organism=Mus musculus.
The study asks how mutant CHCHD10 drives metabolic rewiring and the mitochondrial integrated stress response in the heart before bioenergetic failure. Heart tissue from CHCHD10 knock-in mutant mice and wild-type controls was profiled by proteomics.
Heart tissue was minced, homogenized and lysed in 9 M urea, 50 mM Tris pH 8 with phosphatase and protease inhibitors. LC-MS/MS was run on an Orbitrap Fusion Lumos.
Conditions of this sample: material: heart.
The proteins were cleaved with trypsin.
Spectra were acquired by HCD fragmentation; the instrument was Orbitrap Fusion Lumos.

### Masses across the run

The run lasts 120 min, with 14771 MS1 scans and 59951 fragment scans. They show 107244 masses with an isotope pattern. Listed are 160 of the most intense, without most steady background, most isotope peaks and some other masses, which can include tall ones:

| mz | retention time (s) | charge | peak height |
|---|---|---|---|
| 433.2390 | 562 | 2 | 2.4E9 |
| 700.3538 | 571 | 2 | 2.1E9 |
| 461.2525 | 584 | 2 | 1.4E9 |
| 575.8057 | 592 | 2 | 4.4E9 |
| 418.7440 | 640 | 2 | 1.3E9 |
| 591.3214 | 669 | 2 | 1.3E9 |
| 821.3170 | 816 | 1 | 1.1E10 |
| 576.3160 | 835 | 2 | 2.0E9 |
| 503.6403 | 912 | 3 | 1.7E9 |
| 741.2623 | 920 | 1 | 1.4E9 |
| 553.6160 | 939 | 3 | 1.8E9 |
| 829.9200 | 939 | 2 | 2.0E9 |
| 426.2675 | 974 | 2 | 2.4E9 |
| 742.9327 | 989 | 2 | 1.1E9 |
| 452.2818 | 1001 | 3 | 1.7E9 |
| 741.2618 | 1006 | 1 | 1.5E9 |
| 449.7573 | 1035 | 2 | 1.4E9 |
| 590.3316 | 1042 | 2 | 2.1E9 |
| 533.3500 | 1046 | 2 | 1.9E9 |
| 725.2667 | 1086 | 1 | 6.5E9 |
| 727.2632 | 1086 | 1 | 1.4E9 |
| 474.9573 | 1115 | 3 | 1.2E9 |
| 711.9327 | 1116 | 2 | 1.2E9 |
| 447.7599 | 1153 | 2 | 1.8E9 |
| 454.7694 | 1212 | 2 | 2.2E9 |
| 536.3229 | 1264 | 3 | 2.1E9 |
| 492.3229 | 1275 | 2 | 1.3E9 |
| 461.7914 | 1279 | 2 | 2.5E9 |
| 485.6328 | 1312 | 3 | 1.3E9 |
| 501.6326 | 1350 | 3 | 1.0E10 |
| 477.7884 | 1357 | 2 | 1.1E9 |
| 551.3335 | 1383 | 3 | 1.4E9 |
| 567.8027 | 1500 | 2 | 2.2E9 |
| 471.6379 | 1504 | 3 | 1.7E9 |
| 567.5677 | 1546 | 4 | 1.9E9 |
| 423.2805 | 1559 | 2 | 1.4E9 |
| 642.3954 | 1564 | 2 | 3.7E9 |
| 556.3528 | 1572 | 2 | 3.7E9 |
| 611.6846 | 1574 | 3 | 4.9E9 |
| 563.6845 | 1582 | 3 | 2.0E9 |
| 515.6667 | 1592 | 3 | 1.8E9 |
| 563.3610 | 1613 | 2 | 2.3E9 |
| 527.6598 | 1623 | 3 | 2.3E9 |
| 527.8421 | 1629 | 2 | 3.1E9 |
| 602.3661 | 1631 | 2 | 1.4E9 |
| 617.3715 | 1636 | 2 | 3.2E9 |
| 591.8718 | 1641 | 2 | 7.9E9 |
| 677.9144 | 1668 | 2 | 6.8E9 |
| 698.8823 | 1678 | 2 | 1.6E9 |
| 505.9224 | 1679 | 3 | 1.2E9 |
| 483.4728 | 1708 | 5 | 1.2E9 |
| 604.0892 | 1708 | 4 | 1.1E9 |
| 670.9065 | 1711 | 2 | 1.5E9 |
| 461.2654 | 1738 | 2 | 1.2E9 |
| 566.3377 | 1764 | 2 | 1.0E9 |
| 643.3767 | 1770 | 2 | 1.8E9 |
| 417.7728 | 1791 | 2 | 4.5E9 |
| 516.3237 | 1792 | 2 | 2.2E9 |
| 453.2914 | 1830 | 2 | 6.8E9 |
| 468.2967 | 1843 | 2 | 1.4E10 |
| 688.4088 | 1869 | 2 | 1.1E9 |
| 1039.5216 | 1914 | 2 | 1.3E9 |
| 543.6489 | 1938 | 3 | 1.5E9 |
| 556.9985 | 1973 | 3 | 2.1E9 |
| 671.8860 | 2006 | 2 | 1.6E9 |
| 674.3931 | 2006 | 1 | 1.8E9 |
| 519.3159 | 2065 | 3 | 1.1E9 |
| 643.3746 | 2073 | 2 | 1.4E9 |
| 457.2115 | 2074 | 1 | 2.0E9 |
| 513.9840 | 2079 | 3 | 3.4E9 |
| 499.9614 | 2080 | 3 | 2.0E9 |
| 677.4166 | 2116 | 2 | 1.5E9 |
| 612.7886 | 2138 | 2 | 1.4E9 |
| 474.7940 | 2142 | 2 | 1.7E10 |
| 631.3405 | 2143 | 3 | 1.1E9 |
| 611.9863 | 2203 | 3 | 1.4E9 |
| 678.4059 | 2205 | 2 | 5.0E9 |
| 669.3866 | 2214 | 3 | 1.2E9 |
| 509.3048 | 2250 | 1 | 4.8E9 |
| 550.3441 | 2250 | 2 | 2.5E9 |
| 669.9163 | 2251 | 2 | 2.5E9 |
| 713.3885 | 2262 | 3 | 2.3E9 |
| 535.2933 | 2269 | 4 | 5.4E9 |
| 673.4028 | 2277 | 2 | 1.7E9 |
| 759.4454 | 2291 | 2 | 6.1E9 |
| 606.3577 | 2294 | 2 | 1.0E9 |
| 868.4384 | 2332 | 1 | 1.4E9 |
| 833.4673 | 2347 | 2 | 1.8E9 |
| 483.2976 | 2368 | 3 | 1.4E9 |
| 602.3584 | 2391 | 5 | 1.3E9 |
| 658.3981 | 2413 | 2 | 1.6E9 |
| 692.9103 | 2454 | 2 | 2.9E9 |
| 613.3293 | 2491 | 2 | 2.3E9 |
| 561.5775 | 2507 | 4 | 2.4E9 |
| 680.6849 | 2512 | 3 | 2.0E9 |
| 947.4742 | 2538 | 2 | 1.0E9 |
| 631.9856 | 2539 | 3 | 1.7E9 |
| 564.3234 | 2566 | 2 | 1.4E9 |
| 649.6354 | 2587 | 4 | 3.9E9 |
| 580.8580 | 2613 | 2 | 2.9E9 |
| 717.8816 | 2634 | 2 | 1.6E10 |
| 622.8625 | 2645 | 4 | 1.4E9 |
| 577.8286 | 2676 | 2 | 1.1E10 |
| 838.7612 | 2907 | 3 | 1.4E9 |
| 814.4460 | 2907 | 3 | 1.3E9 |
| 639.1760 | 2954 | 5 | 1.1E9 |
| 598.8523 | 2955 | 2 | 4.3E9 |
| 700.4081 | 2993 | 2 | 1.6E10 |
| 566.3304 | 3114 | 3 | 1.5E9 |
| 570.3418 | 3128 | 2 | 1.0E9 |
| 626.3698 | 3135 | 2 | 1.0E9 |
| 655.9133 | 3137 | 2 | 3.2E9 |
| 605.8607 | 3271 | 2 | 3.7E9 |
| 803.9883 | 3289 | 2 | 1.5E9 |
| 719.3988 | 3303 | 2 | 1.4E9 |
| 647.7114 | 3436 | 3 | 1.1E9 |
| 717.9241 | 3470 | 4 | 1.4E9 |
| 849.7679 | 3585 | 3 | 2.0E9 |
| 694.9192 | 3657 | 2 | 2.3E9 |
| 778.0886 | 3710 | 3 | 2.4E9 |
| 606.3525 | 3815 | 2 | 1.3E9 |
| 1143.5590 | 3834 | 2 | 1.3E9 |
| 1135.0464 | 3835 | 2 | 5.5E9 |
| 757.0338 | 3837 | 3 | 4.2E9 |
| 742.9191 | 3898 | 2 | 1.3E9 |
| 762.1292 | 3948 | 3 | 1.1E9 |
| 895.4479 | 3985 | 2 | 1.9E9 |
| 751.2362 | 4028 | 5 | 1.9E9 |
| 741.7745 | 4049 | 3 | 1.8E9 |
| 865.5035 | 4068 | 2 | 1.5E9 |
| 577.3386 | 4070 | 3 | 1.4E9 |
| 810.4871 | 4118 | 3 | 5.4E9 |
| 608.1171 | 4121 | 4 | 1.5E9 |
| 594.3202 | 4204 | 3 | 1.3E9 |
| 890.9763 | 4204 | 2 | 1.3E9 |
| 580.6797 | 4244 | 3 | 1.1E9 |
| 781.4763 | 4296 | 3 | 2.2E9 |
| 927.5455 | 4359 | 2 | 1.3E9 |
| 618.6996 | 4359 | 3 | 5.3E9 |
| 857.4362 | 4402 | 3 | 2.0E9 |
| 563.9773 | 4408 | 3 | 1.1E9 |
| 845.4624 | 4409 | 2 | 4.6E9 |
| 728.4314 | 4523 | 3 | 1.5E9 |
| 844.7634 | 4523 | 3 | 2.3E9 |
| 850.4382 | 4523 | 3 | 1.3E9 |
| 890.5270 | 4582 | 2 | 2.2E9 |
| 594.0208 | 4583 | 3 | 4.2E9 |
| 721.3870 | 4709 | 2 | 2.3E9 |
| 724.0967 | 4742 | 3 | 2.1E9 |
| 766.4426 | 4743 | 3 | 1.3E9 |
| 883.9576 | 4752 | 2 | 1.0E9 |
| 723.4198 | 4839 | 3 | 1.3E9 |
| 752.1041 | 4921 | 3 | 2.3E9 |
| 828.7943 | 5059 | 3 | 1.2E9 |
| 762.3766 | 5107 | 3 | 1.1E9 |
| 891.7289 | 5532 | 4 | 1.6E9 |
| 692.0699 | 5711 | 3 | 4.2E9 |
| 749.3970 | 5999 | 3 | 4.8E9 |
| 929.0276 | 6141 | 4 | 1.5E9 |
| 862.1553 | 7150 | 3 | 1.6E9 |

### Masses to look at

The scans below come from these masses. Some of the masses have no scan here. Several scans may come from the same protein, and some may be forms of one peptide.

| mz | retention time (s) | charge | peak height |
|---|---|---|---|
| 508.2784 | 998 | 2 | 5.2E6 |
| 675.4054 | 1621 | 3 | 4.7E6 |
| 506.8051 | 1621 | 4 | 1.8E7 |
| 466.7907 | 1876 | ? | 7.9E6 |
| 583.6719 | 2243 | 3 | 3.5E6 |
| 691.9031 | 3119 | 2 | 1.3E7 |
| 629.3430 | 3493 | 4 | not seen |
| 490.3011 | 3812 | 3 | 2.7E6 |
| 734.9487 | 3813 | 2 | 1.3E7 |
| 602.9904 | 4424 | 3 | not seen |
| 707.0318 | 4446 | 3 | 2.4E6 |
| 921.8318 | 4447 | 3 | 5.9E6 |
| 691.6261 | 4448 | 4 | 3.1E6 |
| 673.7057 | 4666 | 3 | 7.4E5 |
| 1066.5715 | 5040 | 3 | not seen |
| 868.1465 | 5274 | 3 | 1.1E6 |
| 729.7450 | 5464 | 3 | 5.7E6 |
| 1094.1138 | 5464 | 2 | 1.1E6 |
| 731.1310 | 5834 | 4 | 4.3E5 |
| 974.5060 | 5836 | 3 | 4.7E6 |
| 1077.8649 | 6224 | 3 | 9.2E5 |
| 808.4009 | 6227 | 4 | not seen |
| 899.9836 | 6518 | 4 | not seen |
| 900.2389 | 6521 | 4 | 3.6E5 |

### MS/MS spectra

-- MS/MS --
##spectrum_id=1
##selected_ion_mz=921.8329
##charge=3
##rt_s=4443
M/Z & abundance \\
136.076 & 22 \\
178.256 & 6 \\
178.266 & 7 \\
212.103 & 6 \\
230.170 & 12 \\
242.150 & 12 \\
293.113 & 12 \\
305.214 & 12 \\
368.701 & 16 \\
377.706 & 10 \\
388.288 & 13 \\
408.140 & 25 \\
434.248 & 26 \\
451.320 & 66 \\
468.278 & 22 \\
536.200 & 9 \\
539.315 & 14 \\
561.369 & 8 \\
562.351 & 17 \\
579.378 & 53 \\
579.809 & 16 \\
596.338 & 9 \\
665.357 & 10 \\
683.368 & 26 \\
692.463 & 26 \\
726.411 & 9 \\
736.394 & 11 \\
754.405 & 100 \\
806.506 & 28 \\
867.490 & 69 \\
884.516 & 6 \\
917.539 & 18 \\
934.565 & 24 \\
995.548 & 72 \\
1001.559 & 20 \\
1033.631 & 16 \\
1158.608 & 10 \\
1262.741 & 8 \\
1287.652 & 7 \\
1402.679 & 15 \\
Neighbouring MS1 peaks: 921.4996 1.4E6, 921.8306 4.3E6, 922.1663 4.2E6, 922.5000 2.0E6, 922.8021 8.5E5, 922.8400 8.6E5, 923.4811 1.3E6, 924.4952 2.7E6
Call: [+304.2071]-YAGSALQYEDVGTAVQNLQK[+304.2071]
Certainty: 0.99
From: Vacuolar protein sorting-associated protein VTA1 homolog (Vta1, Q9CR26)
Assigned peaks:
136.076 → Y immonium
242.150 → internal LQ
293.113 → internal YE
305.214 → cleaved tag
408.140 → internal YED
451.320 → y1
468.278 → b1
536.200 → internal QYED
539.315 → b2
561.369 → y2-H2O
562.351 → y2-NH3
579.378 → y2
596.338 → b3
665.357 → b4-H2O
683.368 → b4
692.463 → y3
726.411 → a5
736.394 → b5-H2O
754.405 → b5
806.506 → y4
867.490 → b6
917.539 → y5-NH3
934.565 → y5
995.548 → b7
1033.631 → y6
1158.608 → b8
1262.741 → y9
1287.652 → b9
1402.679 → b10

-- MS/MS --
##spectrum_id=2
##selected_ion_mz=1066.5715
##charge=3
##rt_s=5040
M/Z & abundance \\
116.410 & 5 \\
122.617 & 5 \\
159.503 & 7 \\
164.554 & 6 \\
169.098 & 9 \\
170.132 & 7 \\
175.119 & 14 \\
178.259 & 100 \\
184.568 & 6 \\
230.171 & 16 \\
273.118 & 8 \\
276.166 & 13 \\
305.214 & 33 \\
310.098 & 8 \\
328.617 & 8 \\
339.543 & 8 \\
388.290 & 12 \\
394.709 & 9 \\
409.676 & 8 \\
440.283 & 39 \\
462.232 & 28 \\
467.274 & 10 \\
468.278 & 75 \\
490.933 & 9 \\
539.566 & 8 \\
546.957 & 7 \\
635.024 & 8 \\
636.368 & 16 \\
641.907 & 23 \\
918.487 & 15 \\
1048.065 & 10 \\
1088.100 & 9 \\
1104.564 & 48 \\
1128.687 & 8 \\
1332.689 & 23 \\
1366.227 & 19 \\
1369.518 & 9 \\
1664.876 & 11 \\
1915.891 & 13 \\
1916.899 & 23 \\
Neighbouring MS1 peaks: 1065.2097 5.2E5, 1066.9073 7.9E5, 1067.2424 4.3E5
Call: [+304.2071]-YPALTK[+304.2071]PENQDIDWTLLEGETR
Certainty: 0.90
From: Plastin-3 (Pls3, Q99K51)
Assigned peaks:
169.098 → internal PA
175.119 → y1
276.166 → y2
305.214 → cleaved tag
440.283 → a1
462.232 → y4
468.278 → b1
636.368 → b3
641.907 → b6²⁺
918.487 → y8
1104.564 → y9
1332.689 → y11
1915.891 → y16
1916.899 → y16 M+1

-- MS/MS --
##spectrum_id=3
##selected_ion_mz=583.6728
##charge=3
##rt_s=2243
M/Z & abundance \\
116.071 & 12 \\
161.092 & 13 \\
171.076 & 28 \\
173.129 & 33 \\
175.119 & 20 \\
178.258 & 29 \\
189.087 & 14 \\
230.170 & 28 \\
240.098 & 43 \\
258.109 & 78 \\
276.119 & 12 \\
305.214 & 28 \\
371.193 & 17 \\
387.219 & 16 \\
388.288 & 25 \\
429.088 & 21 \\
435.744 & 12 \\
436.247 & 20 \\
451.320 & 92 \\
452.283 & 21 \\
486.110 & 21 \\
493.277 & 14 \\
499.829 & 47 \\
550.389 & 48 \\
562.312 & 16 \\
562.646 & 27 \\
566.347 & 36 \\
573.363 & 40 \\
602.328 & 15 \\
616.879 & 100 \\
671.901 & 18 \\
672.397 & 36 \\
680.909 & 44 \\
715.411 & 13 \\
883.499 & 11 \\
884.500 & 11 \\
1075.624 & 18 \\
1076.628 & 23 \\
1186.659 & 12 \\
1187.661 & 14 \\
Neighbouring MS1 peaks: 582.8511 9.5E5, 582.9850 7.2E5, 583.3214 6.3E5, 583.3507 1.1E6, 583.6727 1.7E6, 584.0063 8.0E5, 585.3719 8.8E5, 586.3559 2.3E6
Call: STSIQSFK[+304.2071]DK[+304.2071]
Certainty: 0.99
From: Plastin-3 (Pls3, Q99K51)
Assigned peaks:
161.092 → a2
171.076 → b2-H2O
189.087 → b2
258.109 → b3-H2O
276.119 → b3
305.214 → cleaved tag
371.193 → b4-H2O
451.320 → y1
499.829 → y3²⁺
566.347 → y2
573.363 → y4²⁺
616.879 → y5²⁺
671.901 → y6-H2O²⁺
672.397 → y6-NH3²⁺
680.909 → y6²⁺

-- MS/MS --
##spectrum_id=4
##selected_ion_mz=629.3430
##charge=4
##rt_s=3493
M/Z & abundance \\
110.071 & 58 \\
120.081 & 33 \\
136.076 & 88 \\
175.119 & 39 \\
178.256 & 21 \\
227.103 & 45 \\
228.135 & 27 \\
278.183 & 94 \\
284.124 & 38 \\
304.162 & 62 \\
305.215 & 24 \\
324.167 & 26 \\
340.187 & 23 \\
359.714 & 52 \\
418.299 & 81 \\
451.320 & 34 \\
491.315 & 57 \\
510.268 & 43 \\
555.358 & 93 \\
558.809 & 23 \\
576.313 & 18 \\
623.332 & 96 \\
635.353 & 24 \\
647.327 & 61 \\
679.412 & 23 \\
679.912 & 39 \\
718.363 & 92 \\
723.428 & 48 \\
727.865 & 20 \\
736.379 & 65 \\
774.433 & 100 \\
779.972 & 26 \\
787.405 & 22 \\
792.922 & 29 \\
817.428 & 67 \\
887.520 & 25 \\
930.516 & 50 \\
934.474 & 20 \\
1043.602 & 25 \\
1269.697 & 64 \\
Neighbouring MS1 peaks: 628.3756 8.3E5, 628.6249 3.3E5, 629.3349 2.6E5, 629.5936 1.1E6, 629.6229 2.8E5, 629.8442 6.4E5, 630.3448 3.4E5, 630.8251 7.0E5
Call: [+304.2071]-IHYVGQNEPELLVAHAYTR
Certainty: 0.99
From: Heme oxygenase 2 (Hmox2, O70252)
Assigned peaks:
110.071 → H immonium
136.076 → Y immonium
175.119 → y1
227.103 → internal EP
278.183 → b2²⁺
305.215 → cleaved tag
324.167 → y5²⁺
340.187 → internal PEL
359.714 → b3²⁺
418.299 → b1
510.268 → y4
555.358 → b2
558.809 → b7²⁺
623.332 → b8²⁺
635.353 → y11²⁺
647.327 → y5
718.363 → y6
727.865 → b10-NH3²⁺
736.379 → b10²⁺
792.922 → b11²⁺
817.428 → y7
930.516 → y8
1043.602 → y9
1269.697 → y11

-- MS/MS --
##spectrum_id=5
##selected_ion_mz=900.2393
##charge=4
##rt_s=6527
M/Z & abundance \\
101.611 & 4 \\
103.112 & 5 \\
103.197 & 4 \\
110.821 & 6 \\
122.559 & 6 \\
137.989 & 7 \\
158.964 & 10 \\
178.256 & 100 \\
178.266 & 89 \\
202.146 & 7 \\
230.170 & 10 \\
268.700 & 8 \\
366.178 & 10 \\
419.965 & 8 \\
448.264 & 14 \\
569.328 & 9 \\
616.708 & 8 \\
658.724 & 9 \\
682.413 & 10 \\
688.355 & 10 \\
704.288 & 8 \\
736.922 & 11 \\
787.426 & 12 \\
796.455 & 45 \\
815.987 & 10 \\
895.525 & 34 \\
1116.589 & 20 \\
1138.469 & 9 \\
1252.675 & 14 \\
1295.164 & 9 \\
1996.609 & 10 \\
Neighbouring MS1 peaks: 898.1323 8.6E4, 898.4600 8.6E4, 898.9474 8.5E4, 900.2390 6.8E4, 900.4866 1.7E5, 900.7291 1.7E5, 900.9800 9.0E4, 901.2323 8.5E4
Call: [+304.2071]-YTLNVLEDLGEGQK[+304.2071]ANDDIIVNWVNR at M+1
Certainty: 0.90
From: Plastin-3 (Pls3, Q99K51)
Assigned peaks:
569.328 → b2
682.413 → b3
688.355 → y5
787.426 → y6
796.455 → b4
895.525 → b5
1116.589 → y17²⁺
1252.675 → b8
1295.164 → y20²⁺

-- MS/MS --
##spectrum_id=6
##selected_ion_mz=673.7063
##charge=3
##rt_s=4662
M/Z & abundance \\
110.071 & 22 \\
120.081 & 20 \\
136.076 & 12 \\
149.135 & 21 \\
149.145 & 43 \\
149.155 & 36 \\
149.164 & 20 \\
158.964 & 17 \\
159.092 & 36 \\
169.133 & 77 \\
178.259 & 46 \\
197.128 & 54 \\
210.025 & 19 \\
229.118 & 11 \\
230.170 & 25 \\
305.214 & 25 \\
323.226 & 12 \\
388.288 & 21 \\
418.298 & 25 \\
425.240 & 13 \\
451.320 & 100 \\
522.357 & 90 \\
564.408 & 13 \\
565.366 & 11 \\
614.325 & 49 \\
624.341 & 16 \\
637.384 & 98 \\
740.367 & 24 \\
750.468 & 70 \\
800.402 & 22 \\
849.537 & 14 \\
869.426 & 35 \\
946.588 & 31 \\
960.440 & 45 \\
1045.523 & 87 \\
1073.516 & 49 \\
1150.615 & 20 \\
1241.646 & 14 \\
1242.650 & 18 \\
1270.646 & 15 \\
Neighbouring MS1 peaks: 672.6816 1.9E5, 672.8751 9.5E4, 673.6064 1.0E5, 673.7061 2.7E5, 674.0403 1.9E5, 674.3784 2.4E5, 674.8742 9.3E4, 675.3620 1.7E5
Call: RNTLEWC[+57.0215]LPVIDAK[+304.2071]
Certainty: 0.99
From: Coatomer subunit delta (Arcn1, Q5XJY5)
Assigned peaks:
159.092 → W immonium
169.133 → internal PV-CO
197.128 → internal PV
229.118 → internal ID
305.214 → cleaved tag
425.240 → internal PVID
451.320 → y1
522.357 → y2
614.325 → b5
637.384 → y3
740.367 → b12-H2O²⁺
750.468 → y4
800.402 → b6
849.537 → y5
946.588 → y6
960.440 → b7
1045.523 → a8
1073.516 → b8

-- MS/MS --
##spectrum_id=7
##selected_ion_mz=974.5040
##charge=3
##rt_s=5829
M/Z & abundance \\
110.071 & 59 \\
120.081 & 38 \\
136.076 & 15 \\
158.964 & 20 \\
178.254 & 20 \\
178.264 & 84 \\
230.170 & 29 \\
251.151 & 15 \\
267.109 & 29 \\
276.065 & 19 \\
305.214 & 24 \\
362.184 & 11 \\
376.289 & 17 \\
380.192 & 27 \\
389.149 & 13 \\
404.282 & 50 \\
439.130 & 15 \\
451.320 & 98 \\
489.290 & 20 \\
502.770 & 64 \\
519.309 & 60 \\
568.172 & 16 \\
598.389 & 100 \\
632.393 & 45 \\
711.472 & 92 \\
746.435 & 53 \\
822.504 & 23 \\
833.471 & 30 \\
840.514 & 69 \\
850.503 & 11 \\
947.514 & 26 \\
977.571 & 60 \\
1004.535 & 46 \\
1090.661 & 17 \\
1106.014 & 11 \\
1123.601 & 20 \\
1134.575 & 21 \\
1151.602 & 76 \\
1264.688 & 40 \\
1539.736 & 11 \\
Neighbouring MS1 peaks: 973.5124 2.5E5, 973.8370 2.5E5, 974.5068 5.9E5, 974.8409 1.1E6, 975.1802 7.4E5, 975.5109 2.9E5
Call: [+304.2071]-VDLNSNGFIC[+57.0215]DYELHELFK[+304.2071]
Certainty: 0.99
From: Plastin-3 (Pls3, Q99K51)
Assigned peaks:
110.071 → H immonium
120.081 → F immonium
136.076 → Y immonium
251.151 → internal LH
267.109 → internal HE
276.065 → internal C[+57.0215]D
305.214 → cleaved tag
362.184 → internal ELH-H2O
376.289 → a1
380.192 → internal ELH
389.149 → internal IC[+57.0215]D
404.282 → b1
439.130 → internal C[+57.0215]DY
451.320 → y1
489.290 → y5²⁺
519.309 → b2
568.172 → internal C[+57.0215]DYE
598.389 → y2
632.393 → b3
711.472 → y3
746.435 → b4
822.504 → y4-H2O
833.471 → b5
840.514 → y4
947.514 → b6
977.571 → y5
1004.535 → b7
1090.661 → y6
1106.014 → b16²⁺
1123.601 → a8
1134.575 → b8-NH3
1151.602 → b8
1264.688 → b9
1539.736 → b11

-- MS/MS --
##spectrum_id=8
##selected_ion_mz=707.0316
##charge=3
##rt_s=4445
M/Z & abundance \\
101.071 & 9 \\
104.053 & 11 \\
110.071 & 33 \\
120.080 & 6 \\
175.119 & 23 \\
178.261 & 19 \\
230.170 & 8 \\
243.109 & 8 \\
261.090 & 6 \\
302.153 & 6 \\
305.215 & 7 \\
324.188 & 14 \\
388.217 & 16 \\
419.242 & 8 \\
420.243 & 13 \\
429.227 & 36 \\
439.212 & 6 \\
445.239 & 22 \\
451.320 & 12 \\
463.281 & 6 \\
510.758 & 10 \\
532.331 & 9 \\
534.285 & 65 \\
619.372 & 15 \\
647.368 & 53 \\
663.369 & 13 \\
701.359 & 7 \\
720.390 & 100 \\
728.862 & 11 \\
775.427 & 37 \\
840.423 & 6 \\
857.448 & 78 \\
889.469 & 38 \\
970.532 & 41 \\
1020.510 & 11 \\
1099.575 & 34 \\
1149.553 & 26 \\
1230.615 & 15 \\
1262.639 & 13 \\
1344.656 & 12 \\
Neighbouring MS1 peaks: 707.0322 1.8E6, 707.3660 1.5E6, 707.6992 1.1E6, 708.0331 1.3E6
Call: [+304.2071]-DGGLQNMELHGMIMLR
Certainty: 0.99
From: Coatomer subunit delta (Arcn1, Q5XJY5)
Assigned peaks:
101.071 → Q immonium
104.053 → M immonium
110.071 → H immonium
175.119 → y1
243.109 → internal QN
261.090 → internal ME
302.153 → internal GMI
305.215 → cleaved tag
419.242 → y3
420.243 → b1
429.227 → y7²⁺
439.212 → internal LHGM
532.331 → y4
534.285 → b3
619.372 → a4
647.368 → b4
663.369 → y5
701.359 → parent-NH3³⁺
720.390 → y6
728.862 → b11²⁺
775.427 → b5
840.423 → y7-NH3
857.448 → y7
889.469 → b6
970.532 → y8
1020.510 → b7
1099.575 → y9
1149.553 → b8
1230.615 → y10
1262.639 → b9
1344.656 → y11

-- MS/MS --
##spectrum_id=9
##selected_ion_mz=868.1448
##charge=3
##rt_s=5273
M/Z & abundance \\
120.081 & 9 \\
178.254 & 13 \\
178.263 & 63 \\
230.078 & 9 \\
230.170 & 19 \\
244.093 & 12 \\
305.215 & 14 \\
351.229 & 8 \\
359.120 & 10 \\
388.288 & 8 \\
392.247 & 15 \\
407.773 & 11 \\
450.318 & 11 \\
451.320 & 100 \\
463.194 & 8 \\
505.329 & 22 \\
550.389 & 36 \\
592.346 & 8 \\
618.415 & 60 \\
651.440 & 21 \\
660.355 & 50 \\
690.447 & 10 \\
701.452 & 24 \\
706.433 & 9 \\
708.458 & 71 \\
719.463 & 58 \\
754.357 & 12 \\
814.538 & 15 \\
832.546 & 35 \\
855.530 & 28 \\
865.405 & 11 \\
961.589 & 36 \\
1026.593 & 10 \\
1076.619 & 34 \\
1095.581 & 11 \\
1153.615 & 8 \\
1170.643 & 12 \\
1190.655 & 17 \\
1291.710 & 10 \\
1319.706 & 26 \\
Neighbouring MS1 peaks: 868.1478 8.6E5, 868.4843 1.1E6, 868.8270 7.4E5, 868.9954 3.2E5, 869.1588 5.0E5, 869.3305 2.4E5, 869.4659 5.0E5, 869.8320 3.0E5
Call: [+304.2071]-SLLTLEDNELGSGNFGTVK[+304.2071]
Certainty: 0.99
From: Tyrosine-protein kinase SYK (Syk, P48025)
Assigned peaks:
120.081 → F immonium
230.078 → internal DN
244.093 → internal NE
305.215 → cleaved tag
359.120 → internal EDN
392.247 → b1
451.320 → y1
505.329 → b2
550.389 → y2
618.415 → b3
651.440 → y3
690.447 → y4-H2O
701.452 → b4-H2O
708.458 → y4
719.463 → b4
814.538 → b5-H2O
832.546 → b5
855.530 → y5
961.589 → b6
1026.593 → y7
1076.619 → b7
1153.615 → y9-NH3
1170.643 → y9
1190.655 → b8
1291.710 → a9
1319.706 → b9

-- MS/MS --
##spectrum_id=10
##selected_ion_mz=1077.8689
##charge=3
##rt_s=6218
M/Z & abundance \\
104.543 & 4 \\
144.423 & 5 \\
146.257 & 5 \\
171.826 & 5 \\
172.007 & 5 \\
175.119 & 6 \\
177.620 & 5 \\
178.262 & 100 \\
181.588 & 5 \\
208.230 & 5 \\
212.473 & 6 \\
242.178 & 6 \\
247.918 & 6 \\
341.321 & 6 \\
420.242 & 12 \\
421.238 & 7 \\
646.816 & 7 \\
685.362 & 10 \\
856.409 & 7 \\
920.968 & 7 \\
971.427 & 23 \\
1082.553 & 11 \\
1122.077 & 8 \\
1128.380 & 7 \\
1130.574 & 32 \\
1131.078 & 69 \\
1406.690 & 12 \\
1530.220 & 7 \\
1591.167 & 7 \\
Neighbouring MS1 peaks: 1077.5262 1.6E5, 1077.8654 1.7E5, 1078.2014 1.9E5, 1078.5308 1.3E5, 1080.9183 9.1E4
Call: [+304.2071]-DTYGDDPVSNQNIQYFLDRFYLSR at M+1
Certainty: 0.75
From: [Pyruvate dehydrogenase (acetyl-transferring)] kinase isozyme 2, mitochondrial (Pdk2, Q9JK42), if the peptide is right
Assigned peaks:
175.119 → y1
420.242 → b1
421.238 → y6²⁺
685.362 → y5
856.409 → b5
971.427 → b6
1122.077 → y18-NH3²⁺
1130.574 → y18²⁺
1131.078 → y18²⁺ M+1

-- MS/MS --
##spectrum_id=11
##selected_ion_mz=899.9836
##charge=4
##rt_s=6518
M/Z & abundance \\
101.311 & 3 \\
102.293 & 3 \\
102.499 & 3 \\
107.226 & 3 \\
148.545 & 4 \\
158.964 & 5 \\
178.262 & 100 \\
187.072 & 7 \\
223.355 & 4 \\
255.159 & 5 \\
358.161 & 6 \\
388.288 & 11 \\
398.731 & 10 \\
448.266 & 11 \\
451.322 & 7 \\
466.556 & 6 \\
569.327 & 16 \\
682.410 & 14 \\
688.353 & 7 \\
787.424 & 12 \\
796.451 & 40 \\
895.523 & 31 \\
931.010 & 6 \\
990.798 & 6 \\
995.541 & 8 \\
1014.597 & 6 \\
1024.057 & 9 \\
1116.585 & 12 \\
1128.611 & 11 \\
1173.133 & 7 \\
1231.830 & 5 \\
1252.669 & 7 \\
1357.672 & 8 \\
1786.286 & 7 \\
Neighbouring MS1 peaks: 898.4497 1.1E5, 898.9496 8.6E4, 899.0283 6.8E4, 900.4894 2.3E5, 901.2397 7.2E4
Call: [+304.2071]-YTLNVLEDLGEGQK[+304.2071]ANDDIIVNWVNR
Certainty: 0.90
From: Plastin-3 (Pls3, Q99K51)
Assigned peaks:
187.072 → internal GE
358.161 → internal LED
569.327 → b2
682.410 → b3
688.353 → y5
787.424 → y6
796.451 → b4
895.523 → b5
931.010 → y13²⁺
1116.585 → y17²⁺
1128.611 → y9
1173.133 → y18²⁺
1252.669 → b8
1357.672 → y11

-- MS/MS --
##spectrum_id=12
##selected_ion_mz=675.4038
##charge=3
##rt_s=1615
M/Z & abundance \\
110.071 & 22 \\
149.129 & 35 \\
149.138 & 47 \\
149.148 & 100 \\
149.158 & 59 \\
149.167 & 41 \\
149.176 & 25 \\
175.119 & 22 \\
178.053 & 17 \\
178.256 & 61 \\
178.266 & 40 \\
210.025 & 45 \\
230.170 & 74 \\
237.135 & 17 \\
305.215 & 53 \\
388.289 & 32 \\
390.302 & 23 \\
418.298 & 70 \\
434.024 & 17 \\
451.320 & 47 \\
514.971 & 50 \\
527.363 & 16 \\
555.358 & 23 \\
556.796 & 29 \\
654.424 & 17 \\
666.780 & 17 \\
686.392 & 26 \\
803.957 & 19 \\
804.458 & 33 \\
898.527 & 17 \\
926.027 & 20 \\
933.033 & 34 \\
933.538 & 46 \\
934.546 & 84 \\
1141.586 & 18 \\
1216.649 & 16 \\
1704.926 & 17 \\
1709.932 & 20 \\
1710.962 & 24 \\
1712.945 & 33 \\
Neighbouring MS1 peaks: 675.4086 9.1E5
Call: [+304.2071]-LHVENEDK[+304.2071]K[+304.2071]
Certainty: 0.98
From: Coatomer subunit delta (Arcn1, Q5XJY5)
Assigned peaks:
110.071 → H immonium
305.215 → cleaved tag
390.302 → a1
418.298 → b1
451.320 → y1
527.363 → a2
555.358 → b2
654.424 → b3
803.957 → y8²⁺
804.458 → y8²⁺ M+1
1141.586 → b7

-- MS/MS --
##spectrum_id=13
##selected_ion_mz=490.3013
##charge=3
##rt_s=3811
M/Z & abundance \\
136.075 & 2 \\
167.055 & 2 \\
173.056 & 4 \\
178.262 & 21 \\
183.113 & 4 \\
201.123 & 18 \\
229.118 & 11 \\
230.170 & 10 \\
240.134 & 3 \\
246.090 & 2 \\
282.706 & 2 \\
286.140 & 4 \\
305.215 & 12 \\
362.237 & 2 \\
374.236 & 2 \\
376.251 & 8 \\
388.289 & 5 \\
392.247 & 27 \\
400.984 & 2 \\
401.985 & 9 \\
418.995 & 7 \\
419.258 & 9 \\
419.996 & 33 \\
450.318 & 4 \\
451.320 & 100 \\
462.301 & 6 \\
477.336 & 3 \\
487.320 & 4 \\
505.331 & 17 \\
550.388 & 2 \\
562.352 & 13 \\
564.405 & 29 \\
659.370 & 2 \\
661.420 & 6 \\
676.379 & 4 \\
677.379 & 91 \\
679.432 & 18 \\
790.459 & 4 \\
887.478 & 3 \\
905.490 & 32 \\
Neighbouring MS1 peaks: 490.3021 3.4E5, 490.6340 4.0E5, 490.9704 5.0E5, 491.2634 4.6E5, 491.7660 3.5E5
Call: [+304.2071]-SIGDLDLK[+304.2071]
Certainty: 0.99
From: Protein phosphatase Mn(2+)-dependent 1K (Ppm1k, Q8BXN7)
Assigned peaks:
173.056 → internal GD
201.123 → internal DL-CO
229.118 → internal DL
282.706 → y2²⁺
286.140 → internal IGD
305.215 → cleaved tag
392.247 → b1
451.320 → y1
477.336 → a2
487.320 → b2-H2O
505.331 → b2
562.352 → b3
564.405 → y2
659.370 → b4-H2O
661.420 → y3-H2O
677.379 → b4
679.432 → y3
790.459 → b5
887.478 → b6-H2O
905.490 → b6

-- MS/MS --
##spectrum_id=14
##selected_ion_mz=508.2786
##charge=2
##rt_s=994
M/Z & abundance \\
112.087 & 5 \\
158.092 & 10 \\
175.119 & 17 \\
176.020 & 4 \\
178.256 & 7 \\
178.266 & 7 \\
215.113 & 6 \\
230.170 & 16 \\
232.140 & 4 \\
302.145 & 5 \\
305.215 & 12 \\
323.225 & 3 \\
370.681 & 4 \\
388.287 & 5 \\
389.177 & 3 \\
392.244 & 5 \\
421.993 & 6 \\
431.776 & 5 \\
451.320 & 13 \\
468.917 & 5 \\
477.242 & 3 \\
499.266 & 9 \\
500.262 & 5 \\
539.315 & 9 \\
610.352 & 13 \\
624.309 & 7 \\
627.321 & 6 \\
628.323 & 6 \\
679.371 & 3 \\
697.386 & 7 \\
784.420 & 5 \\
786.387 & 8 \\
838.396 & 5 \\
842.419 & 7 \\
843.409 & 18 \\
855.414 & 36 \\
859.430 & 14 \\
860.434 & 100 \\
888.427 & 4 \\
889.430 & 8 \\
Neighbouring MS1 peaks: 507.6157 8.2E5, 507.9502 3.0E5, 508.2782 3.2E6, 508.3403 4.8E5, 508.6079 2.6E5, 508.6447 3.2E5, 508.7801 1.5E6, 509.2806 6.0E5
Call: [+304.2071]-SFASSGR
Certainty: 0.99
From: Protein phosphatase Mn(2+)-dependent 1K (Ppm1k, Q8BXN7)
Assigned peaks:
112.087 → R-NH3 immonium
158.092 → y1-NH3
175.119 → y1
215.113 → y2-NH3
232.140 → y2
302.145 → y3-NH3
305.215 → cleaved tag
389.177 → y4-NH3
392.244 → b1
477.242 → y5
539.315 → b2
610.352 → b3
624.309 → y6
679.371 → b4-H2O
697.386 → b4
784.420 → b5

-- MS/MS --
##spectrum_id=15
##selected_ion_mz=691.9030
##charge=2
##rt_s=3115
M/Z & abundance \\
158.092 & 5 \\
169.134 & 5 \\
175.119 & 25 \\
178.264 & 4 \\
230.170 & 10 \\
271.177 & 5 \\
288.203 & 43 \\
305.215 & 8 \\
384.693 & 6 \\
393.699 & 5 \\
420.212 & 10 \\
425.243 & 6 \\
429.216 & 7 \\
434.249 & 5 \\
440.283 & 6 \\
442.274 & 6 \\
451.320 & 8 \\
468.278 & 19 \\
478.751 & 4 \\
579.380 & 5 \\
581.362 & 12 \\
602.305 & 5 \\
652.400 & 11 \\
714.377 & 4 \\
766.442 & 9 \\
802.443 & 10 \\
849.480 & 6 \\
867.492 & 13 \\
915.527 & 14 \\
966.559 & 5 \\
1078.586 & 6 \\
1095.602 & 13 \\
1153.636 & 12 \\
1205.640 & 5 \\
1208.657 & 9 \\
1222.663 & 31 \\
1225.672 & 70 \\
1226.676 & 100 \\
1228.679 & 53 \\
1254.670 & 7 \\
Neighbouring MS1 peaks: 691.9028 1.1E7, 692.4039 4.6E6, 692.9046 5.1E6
Call: [+304.2071]-YIANTVELR
Certainty: 0.99
From: Dolichyl-diphosphooligosaccharide--protein glycosyltransferase subunit 2 (Rpn2, Q9DBG6)
Assigned peaks:
158.092 → y1-NH3
175.119 → y1
271.177 → y2-NH3
288.203 → y2
305.215 → cleaved tag
440.283 → a1
468.278 → b1
581.362 → b2
652.400 → b3
714.377 → y6-NH3
766.442 → b4
802.443 → y7
849.480 → b5-H2O
867.492 → b5
915.527 → y8
966.559 → b6
1095.602 → b7

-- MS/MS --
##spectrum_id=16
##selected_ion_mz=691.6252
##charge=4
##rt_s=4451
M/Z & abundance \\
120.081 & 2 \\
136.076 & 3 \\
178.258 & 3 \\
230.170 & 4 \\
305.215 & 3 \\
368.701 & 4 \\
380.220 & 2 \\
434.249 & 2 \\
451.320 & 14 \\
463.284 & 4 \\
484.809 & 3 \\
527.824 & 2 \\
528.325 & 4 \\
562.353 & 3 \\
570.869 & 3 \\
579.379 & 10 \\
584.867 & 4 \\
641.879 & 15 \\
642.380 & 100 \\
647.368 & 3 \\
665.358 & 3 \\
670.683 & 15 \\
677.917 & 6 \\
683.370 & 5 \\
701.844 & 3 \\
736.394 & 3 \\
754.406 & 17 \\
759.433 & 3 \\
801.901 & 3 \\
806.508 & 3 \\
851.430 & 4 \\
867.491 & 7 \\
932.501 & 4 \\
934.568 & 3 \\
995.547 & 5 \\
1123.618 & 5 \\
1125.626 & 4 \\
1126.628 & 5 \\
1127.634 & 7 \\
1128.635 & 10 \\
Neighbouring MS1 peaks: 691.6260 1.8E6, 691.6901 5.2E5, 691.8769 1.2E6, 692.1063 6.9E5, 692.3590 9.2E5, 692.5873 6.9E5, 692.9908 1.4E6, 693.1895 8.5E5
The same neutral mass as scan 1, at another charge and at about the same time. Recurring here: scan 1's b4, b5, b6, b7, y1, y2, y4 and y5.
Call: [+304.2071]-YAGSALQYEDVGTAVQNLQK[+304.2071]
Certainty: 0.90
From: Vacuolar protein sorting-associated protein VTA1 homolog (Vta1, Q9CR26)
Assigned peaks:
136.076 → Y immonium
305.215 → cleaved tag
451.320 → y1
562.353 → y2-NH3
579.379 → y2
665.358 → b4-H2O
683.370 → b4
736.394 → b5-H2O
754.406 → b5
806.508 → y4
867.491 → b6
934.568 → y5
995.547 → b7

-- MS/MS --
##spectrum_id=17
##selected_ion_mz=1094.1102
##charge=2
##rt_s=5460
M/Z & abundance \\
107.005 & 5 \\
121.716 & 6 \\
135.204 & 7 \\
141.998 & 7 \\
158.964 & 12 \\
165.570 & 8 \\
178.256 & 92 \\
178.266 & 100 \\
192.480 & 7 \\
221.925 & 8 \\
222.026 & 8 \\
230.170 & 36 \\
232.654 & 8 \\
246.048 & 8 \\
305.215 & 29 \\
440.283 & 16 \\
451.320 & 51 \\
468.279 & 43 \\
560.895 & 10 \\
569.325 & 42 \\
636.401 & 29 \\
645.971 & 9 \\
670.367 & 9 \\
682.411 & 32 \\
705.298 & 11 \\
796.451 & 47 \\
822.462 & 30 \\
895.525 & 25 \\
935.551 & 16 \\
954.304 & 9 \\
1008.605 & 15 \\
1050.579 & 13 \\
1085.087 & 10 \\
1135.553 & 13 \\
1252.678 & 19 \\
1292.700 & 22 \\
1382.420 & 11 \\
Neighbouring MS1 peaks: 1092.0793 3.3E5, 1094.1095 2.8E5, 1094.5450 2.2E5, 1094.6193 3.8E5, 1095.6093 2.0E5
Compared with scan 11, the neutral mass is about 1409.70 Da lighter. Recurring here: that scan's b2, b3, b4, b5 and b8.
Call: [+304.2071]-YTLNVLEDLGEGQK[+304.2071]
Certainty: 0.99
From: Plastin-3 (Pls3, Q99K51)
Assigned peaks:
305.215 → cleaved tag
440.283 → a1
451.320 → y1
468.279 → b1
569.325 → b2
636.401 → y3
682.411 → b3
796.451 → b4
822.462 → y5
895.525 → b5
935.551 → y6
1008.605 → b6
1050.579 → y7
1252.678 → b8
1292.700 → y9

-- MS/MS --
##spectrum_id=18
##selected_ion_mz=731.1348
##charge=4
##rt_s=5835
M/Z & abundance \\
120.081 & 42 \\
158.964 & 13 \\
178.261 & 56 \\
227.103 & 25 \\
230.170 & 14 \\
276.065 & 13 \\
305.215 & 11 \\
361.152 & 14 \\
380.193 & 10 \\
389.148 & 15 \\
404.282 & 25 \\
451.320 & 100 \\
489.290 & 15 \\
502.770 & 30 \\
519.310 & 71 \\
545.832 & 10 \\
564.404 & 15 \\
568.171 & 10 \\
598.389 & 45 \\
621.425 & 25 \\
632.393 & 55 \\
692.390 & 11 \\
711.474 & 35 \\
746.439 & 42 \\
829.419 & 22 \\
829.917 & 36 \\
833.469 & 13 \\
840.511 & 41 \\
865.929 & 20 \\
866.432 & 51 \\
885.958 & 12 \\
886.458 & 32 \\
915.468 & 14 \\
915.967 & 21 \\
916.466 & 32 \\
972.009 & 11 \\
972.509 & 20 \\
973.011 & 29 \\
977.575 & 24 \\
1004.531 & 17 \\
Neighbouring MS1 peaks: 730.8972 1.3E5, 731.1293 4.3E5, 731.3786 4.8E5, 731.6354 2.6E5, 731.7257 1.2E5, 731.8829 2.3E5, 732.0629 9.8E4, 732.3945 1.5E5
The same neutral mass as scan 7, in a different charge state and at about the same time. The peaks in common include that scan's b5, b7, y1, y2, y3, y4, y5 and y5²⁺.
Call: [+304.2071]-VDLNSNGFIC[+57.0215]DYELHELFK[+304.2071]
Certainty: 0.99
From: Plastin-3 (Pls3, Q99K51)
Assigned peaks:
120.081 → F immonium
276.065 → internal C[+57.0215]D
305.215 → cleaved tag
380.193 → internal ELH
389.148 → internal IC[+57.0215]D
404.282 → b1
451.320 → y1
489.290 → y5²⁺
519.310 → b2
545.832 → y6²⁺
568.171 → internal C[+57.0215]DYE
598.389 → y2
632.393 → b3
711.474 → y3
746.439 → b4
829.419 → y10²⁺
829.917 → y10²⁺ M+1
833.469 → b5
840.511 → y4
885.958 → y11²⁺
977.575 → y5
1004.531 → b7

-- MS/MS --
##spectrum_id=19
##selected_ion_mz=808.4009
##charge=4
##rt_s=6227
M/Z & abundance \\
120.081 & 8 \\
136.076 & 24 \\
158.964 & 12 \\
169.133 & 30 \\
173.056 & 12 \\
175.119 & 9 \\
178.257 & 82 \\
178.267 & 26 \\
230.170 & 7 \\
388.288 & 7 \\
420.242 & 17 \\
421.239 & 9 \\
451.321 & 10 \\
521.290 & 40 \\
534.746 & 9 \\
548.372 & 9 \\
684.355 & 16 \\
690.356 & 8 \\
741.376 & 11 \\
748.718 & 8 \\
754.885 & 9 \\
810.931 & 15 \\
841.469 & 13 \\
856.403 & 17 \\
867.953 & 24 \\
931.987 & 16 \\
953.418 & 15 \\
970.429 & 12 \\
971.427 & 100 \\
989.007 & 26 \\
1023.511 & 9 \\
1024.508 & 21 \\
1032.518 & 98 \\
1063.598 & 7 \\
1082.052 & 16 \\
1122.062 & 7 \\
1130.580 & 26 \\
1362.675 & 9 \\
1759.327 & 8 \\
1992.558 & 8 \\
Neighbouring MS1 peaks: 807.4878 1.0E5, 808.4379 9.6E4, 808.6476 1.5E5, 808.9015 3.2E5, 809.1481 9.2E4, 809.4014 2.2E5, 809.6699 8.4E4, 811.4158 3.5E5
Call: [+304.2071]-DTYGDDPVSNQNIQYFLDRFYLSR
Certainty: 0.99
From: [Pyruvate dehydrogenase (acetyl-transferring)] kinase isozyme 2, mitochondrial (Pdk2, Q9JK42)
Assigned peaks:
120.081 → F immonium
136.076 → Y immonium
173.056 → internal GD
175.119 → y1
420.242 → b1
421.239 → y6²⁺
521.290 → b2
684.355 → b3
690.356 → y10²⁺
741.376 → b4
810.931 → y12²⁺
841.469 → y6
856.403 → b5
867.953 → y13²⁺
931.987 → y14²⁺
953.418 → b6-H2O
971.427 → b6
989.007 → y15²⁺
1023.511 → y16-H2O²⁺
1032.518 → y16²⁺
1082.052 → y17²⁺
1122.062 → y18-NH3²⁺
1130.580 → y18²⁺
1362.675 → y10-NH3

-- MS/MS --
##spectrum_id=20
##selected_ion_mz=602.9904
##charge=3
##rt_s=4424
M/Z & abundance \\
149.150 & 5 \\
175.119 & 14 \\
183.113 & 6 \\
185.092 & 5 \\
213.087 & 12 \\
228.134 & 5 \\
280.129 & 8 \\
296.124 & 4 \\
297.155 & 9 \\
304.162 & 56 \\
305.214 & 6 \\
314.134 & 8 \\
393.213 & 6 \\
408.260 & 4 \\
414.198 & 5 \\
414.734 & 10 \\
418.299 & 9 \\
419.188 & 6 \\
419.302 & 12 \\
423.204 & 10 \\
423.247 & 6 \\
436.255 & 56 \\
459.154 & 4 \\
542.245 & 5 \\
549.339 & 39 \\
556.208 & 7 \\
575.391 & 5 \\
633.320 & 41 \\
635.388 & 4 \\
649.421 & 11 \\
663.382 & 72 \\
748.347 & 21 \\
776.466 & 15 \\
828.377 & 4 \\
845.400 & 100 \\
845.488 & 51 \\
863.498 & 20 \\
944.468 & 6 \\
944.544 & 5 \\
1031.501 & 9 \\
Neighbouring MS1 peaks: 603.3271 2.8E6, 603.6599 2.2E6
Call: [+304.2071]-MINLSVPDTIDER
Certainty: 0.99
From: Plastin-3 (Pls3, Q99K51) (or a close relative)
Assigned peaks:
175.119 → y1
185.092 → internal PD-CO
213.087 → internal PD
228.134 → internal IN
296.124 → internal PDT-H2O
304.162 → y2
305.214 → cleaved tag
314.134 → internal PDT
408.260 → a1
414.198 → y7-H2O²⁺
419.188 → y3
423.204 → y7²⁺
436.255 → b1
542.245 → internal PDTID
549.339 → b2
633.320 → y5
635.388 → a3
663.382 → b3
748.347 → y6
776.466 → b4
828.377 → y7-NH3
845.400 → y7
845.488 → b5-H2O
863.498 → b5
944.468 → y8
1031.501 → y9

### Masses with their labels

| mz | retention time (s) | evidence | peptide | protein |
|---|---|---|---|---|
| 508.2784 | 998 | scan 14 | [+304.2071]-SFASSGR | Ppm1k |
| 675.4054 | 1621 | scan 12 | [+304.2071]-LHVENEDK[+304.2071]K[+304.2071] | Arcn1 |
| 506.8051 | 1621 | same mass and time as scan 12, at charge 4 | [+304.2071]-LHVENEDK[+304.2071]K[+304.2071] | Arcn1 |
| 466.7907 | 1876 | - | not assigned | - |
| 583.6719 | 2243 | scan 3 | STSIQSFK[+304.2071]DK[+304.2071] | Pls3 |
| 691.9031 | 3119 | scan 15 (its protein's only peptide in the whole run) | [+304.2071]-YIANTVELR | Rpn2 (rests on one peptide) |
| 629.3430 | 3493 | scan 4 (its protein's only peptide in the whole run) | [+304.2071]-IHYVGQNEPELLVAHAYTR | Hmox2 (rests on one peptide) |
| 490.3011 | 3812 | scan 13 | [+304.2071]-SIGDLDLK[+304.2071] | Ppm1k |
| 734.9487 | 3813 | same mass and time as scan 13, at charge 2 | [+304.2071]-SIGDLDLK[+304.2071] | Ppm1k |
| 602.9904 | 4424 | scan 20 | [+304.2071]-MINLSVPDTIDER | Pls3 (or a close relative) |
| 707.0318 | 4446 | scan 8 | [+304.2071]-DGGLQNMELHGMIMLR | Arcn1 |
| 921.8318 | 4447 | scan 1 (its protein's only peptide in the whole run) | [+304.2071]-YAGSALQYEDVGTAVQNLQK[+304.2071] | Vta1 (rests on one peptide) |
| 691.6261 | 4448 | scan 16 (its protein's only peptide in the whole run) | [+304.2071]-YAGSALQYEDVGTAVQNLQK[+304.2071] | Vta1 (rests on one peptide) |
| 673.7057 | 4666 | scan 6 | RNTLEWC[+57.0215]LPVIDAK[+304.2071] | Arcn1 |
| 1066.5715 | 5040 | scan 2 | [+304.2071]-YPALTK[+304.2071]PENQDIDWTLLEGETR | Pls3 |
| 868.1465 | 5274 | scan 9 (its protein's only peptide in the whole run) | [+304.2071]-SLLTLEDNELGSGNFGTVK[+304.2071] | Syk (rests on one peptide) |
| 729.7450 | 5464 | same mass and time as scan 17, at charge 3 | [+304.2071]-YTLNVLEDLGEGQK[+304.2071] | Pls3 |
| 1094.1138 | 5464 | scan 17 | [+304.2071]-YTLNVLEDLGEGQK[+304.2071] | Pls3 |
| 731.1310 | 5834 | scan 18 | [+304.2071]-VDLNSNGFIC[+57.0215]DYELHELFK[+304.2071] | Pls3 |
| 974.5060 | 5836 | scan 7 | [+304.2071]-VDLNSNGFIC[+57.0215]DYELHELFK[+304.2071] | Pls3 |
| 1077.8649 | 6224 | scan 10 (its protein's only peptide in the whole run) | [+304.2071]-DTYGDDPVSNQNIQYFLDRFYLSR at M+1 (uncertain) | Pdk2, if the peptide is right (rests on one peptide) |
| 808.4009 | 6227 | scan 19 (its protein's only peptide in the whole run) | [+304.2071]-DTYGDDPVSNQNIQYFLDRFYLSR | Pdk2 (rests on one peptide) |
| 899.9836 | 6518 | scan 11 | [+304.2071]-YTLNVLEDLGEGQK[+304.2071]ANDDIIVNWVNR | Pls3 |
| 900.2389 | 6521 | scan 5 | [+304.2071]-YTLNVLEDLGEGQK[+304.2071]ANDDIIVNWVNR at M+1 | Pls3 |

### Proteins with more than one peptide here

- Scans 2, 3, 5, 7, 11, 17, 18 and 20: 6 peptides of Plastin-3 (Pls3, Q99K51). These scans cover residues 24-42, 169-181, 377-398, 505-530 and 538-547 of its 630 residues. 1 of the peptides could also come from a close relative.
- Scans 6, 8 and 12: 3 peptides of Coatomer subunit delta (Arcn1, Q5XJY5). These scans cover residues 289-304, 315-323 and 435-448 of its 511 residues.
- Scans 13 and 14: 2 peptides of Protein phosphatase Mn(2+)-dependent 1K (Ppm1k, Q8BXN7). These scans cover residues 263-270 and 364-370 of its 372 residues.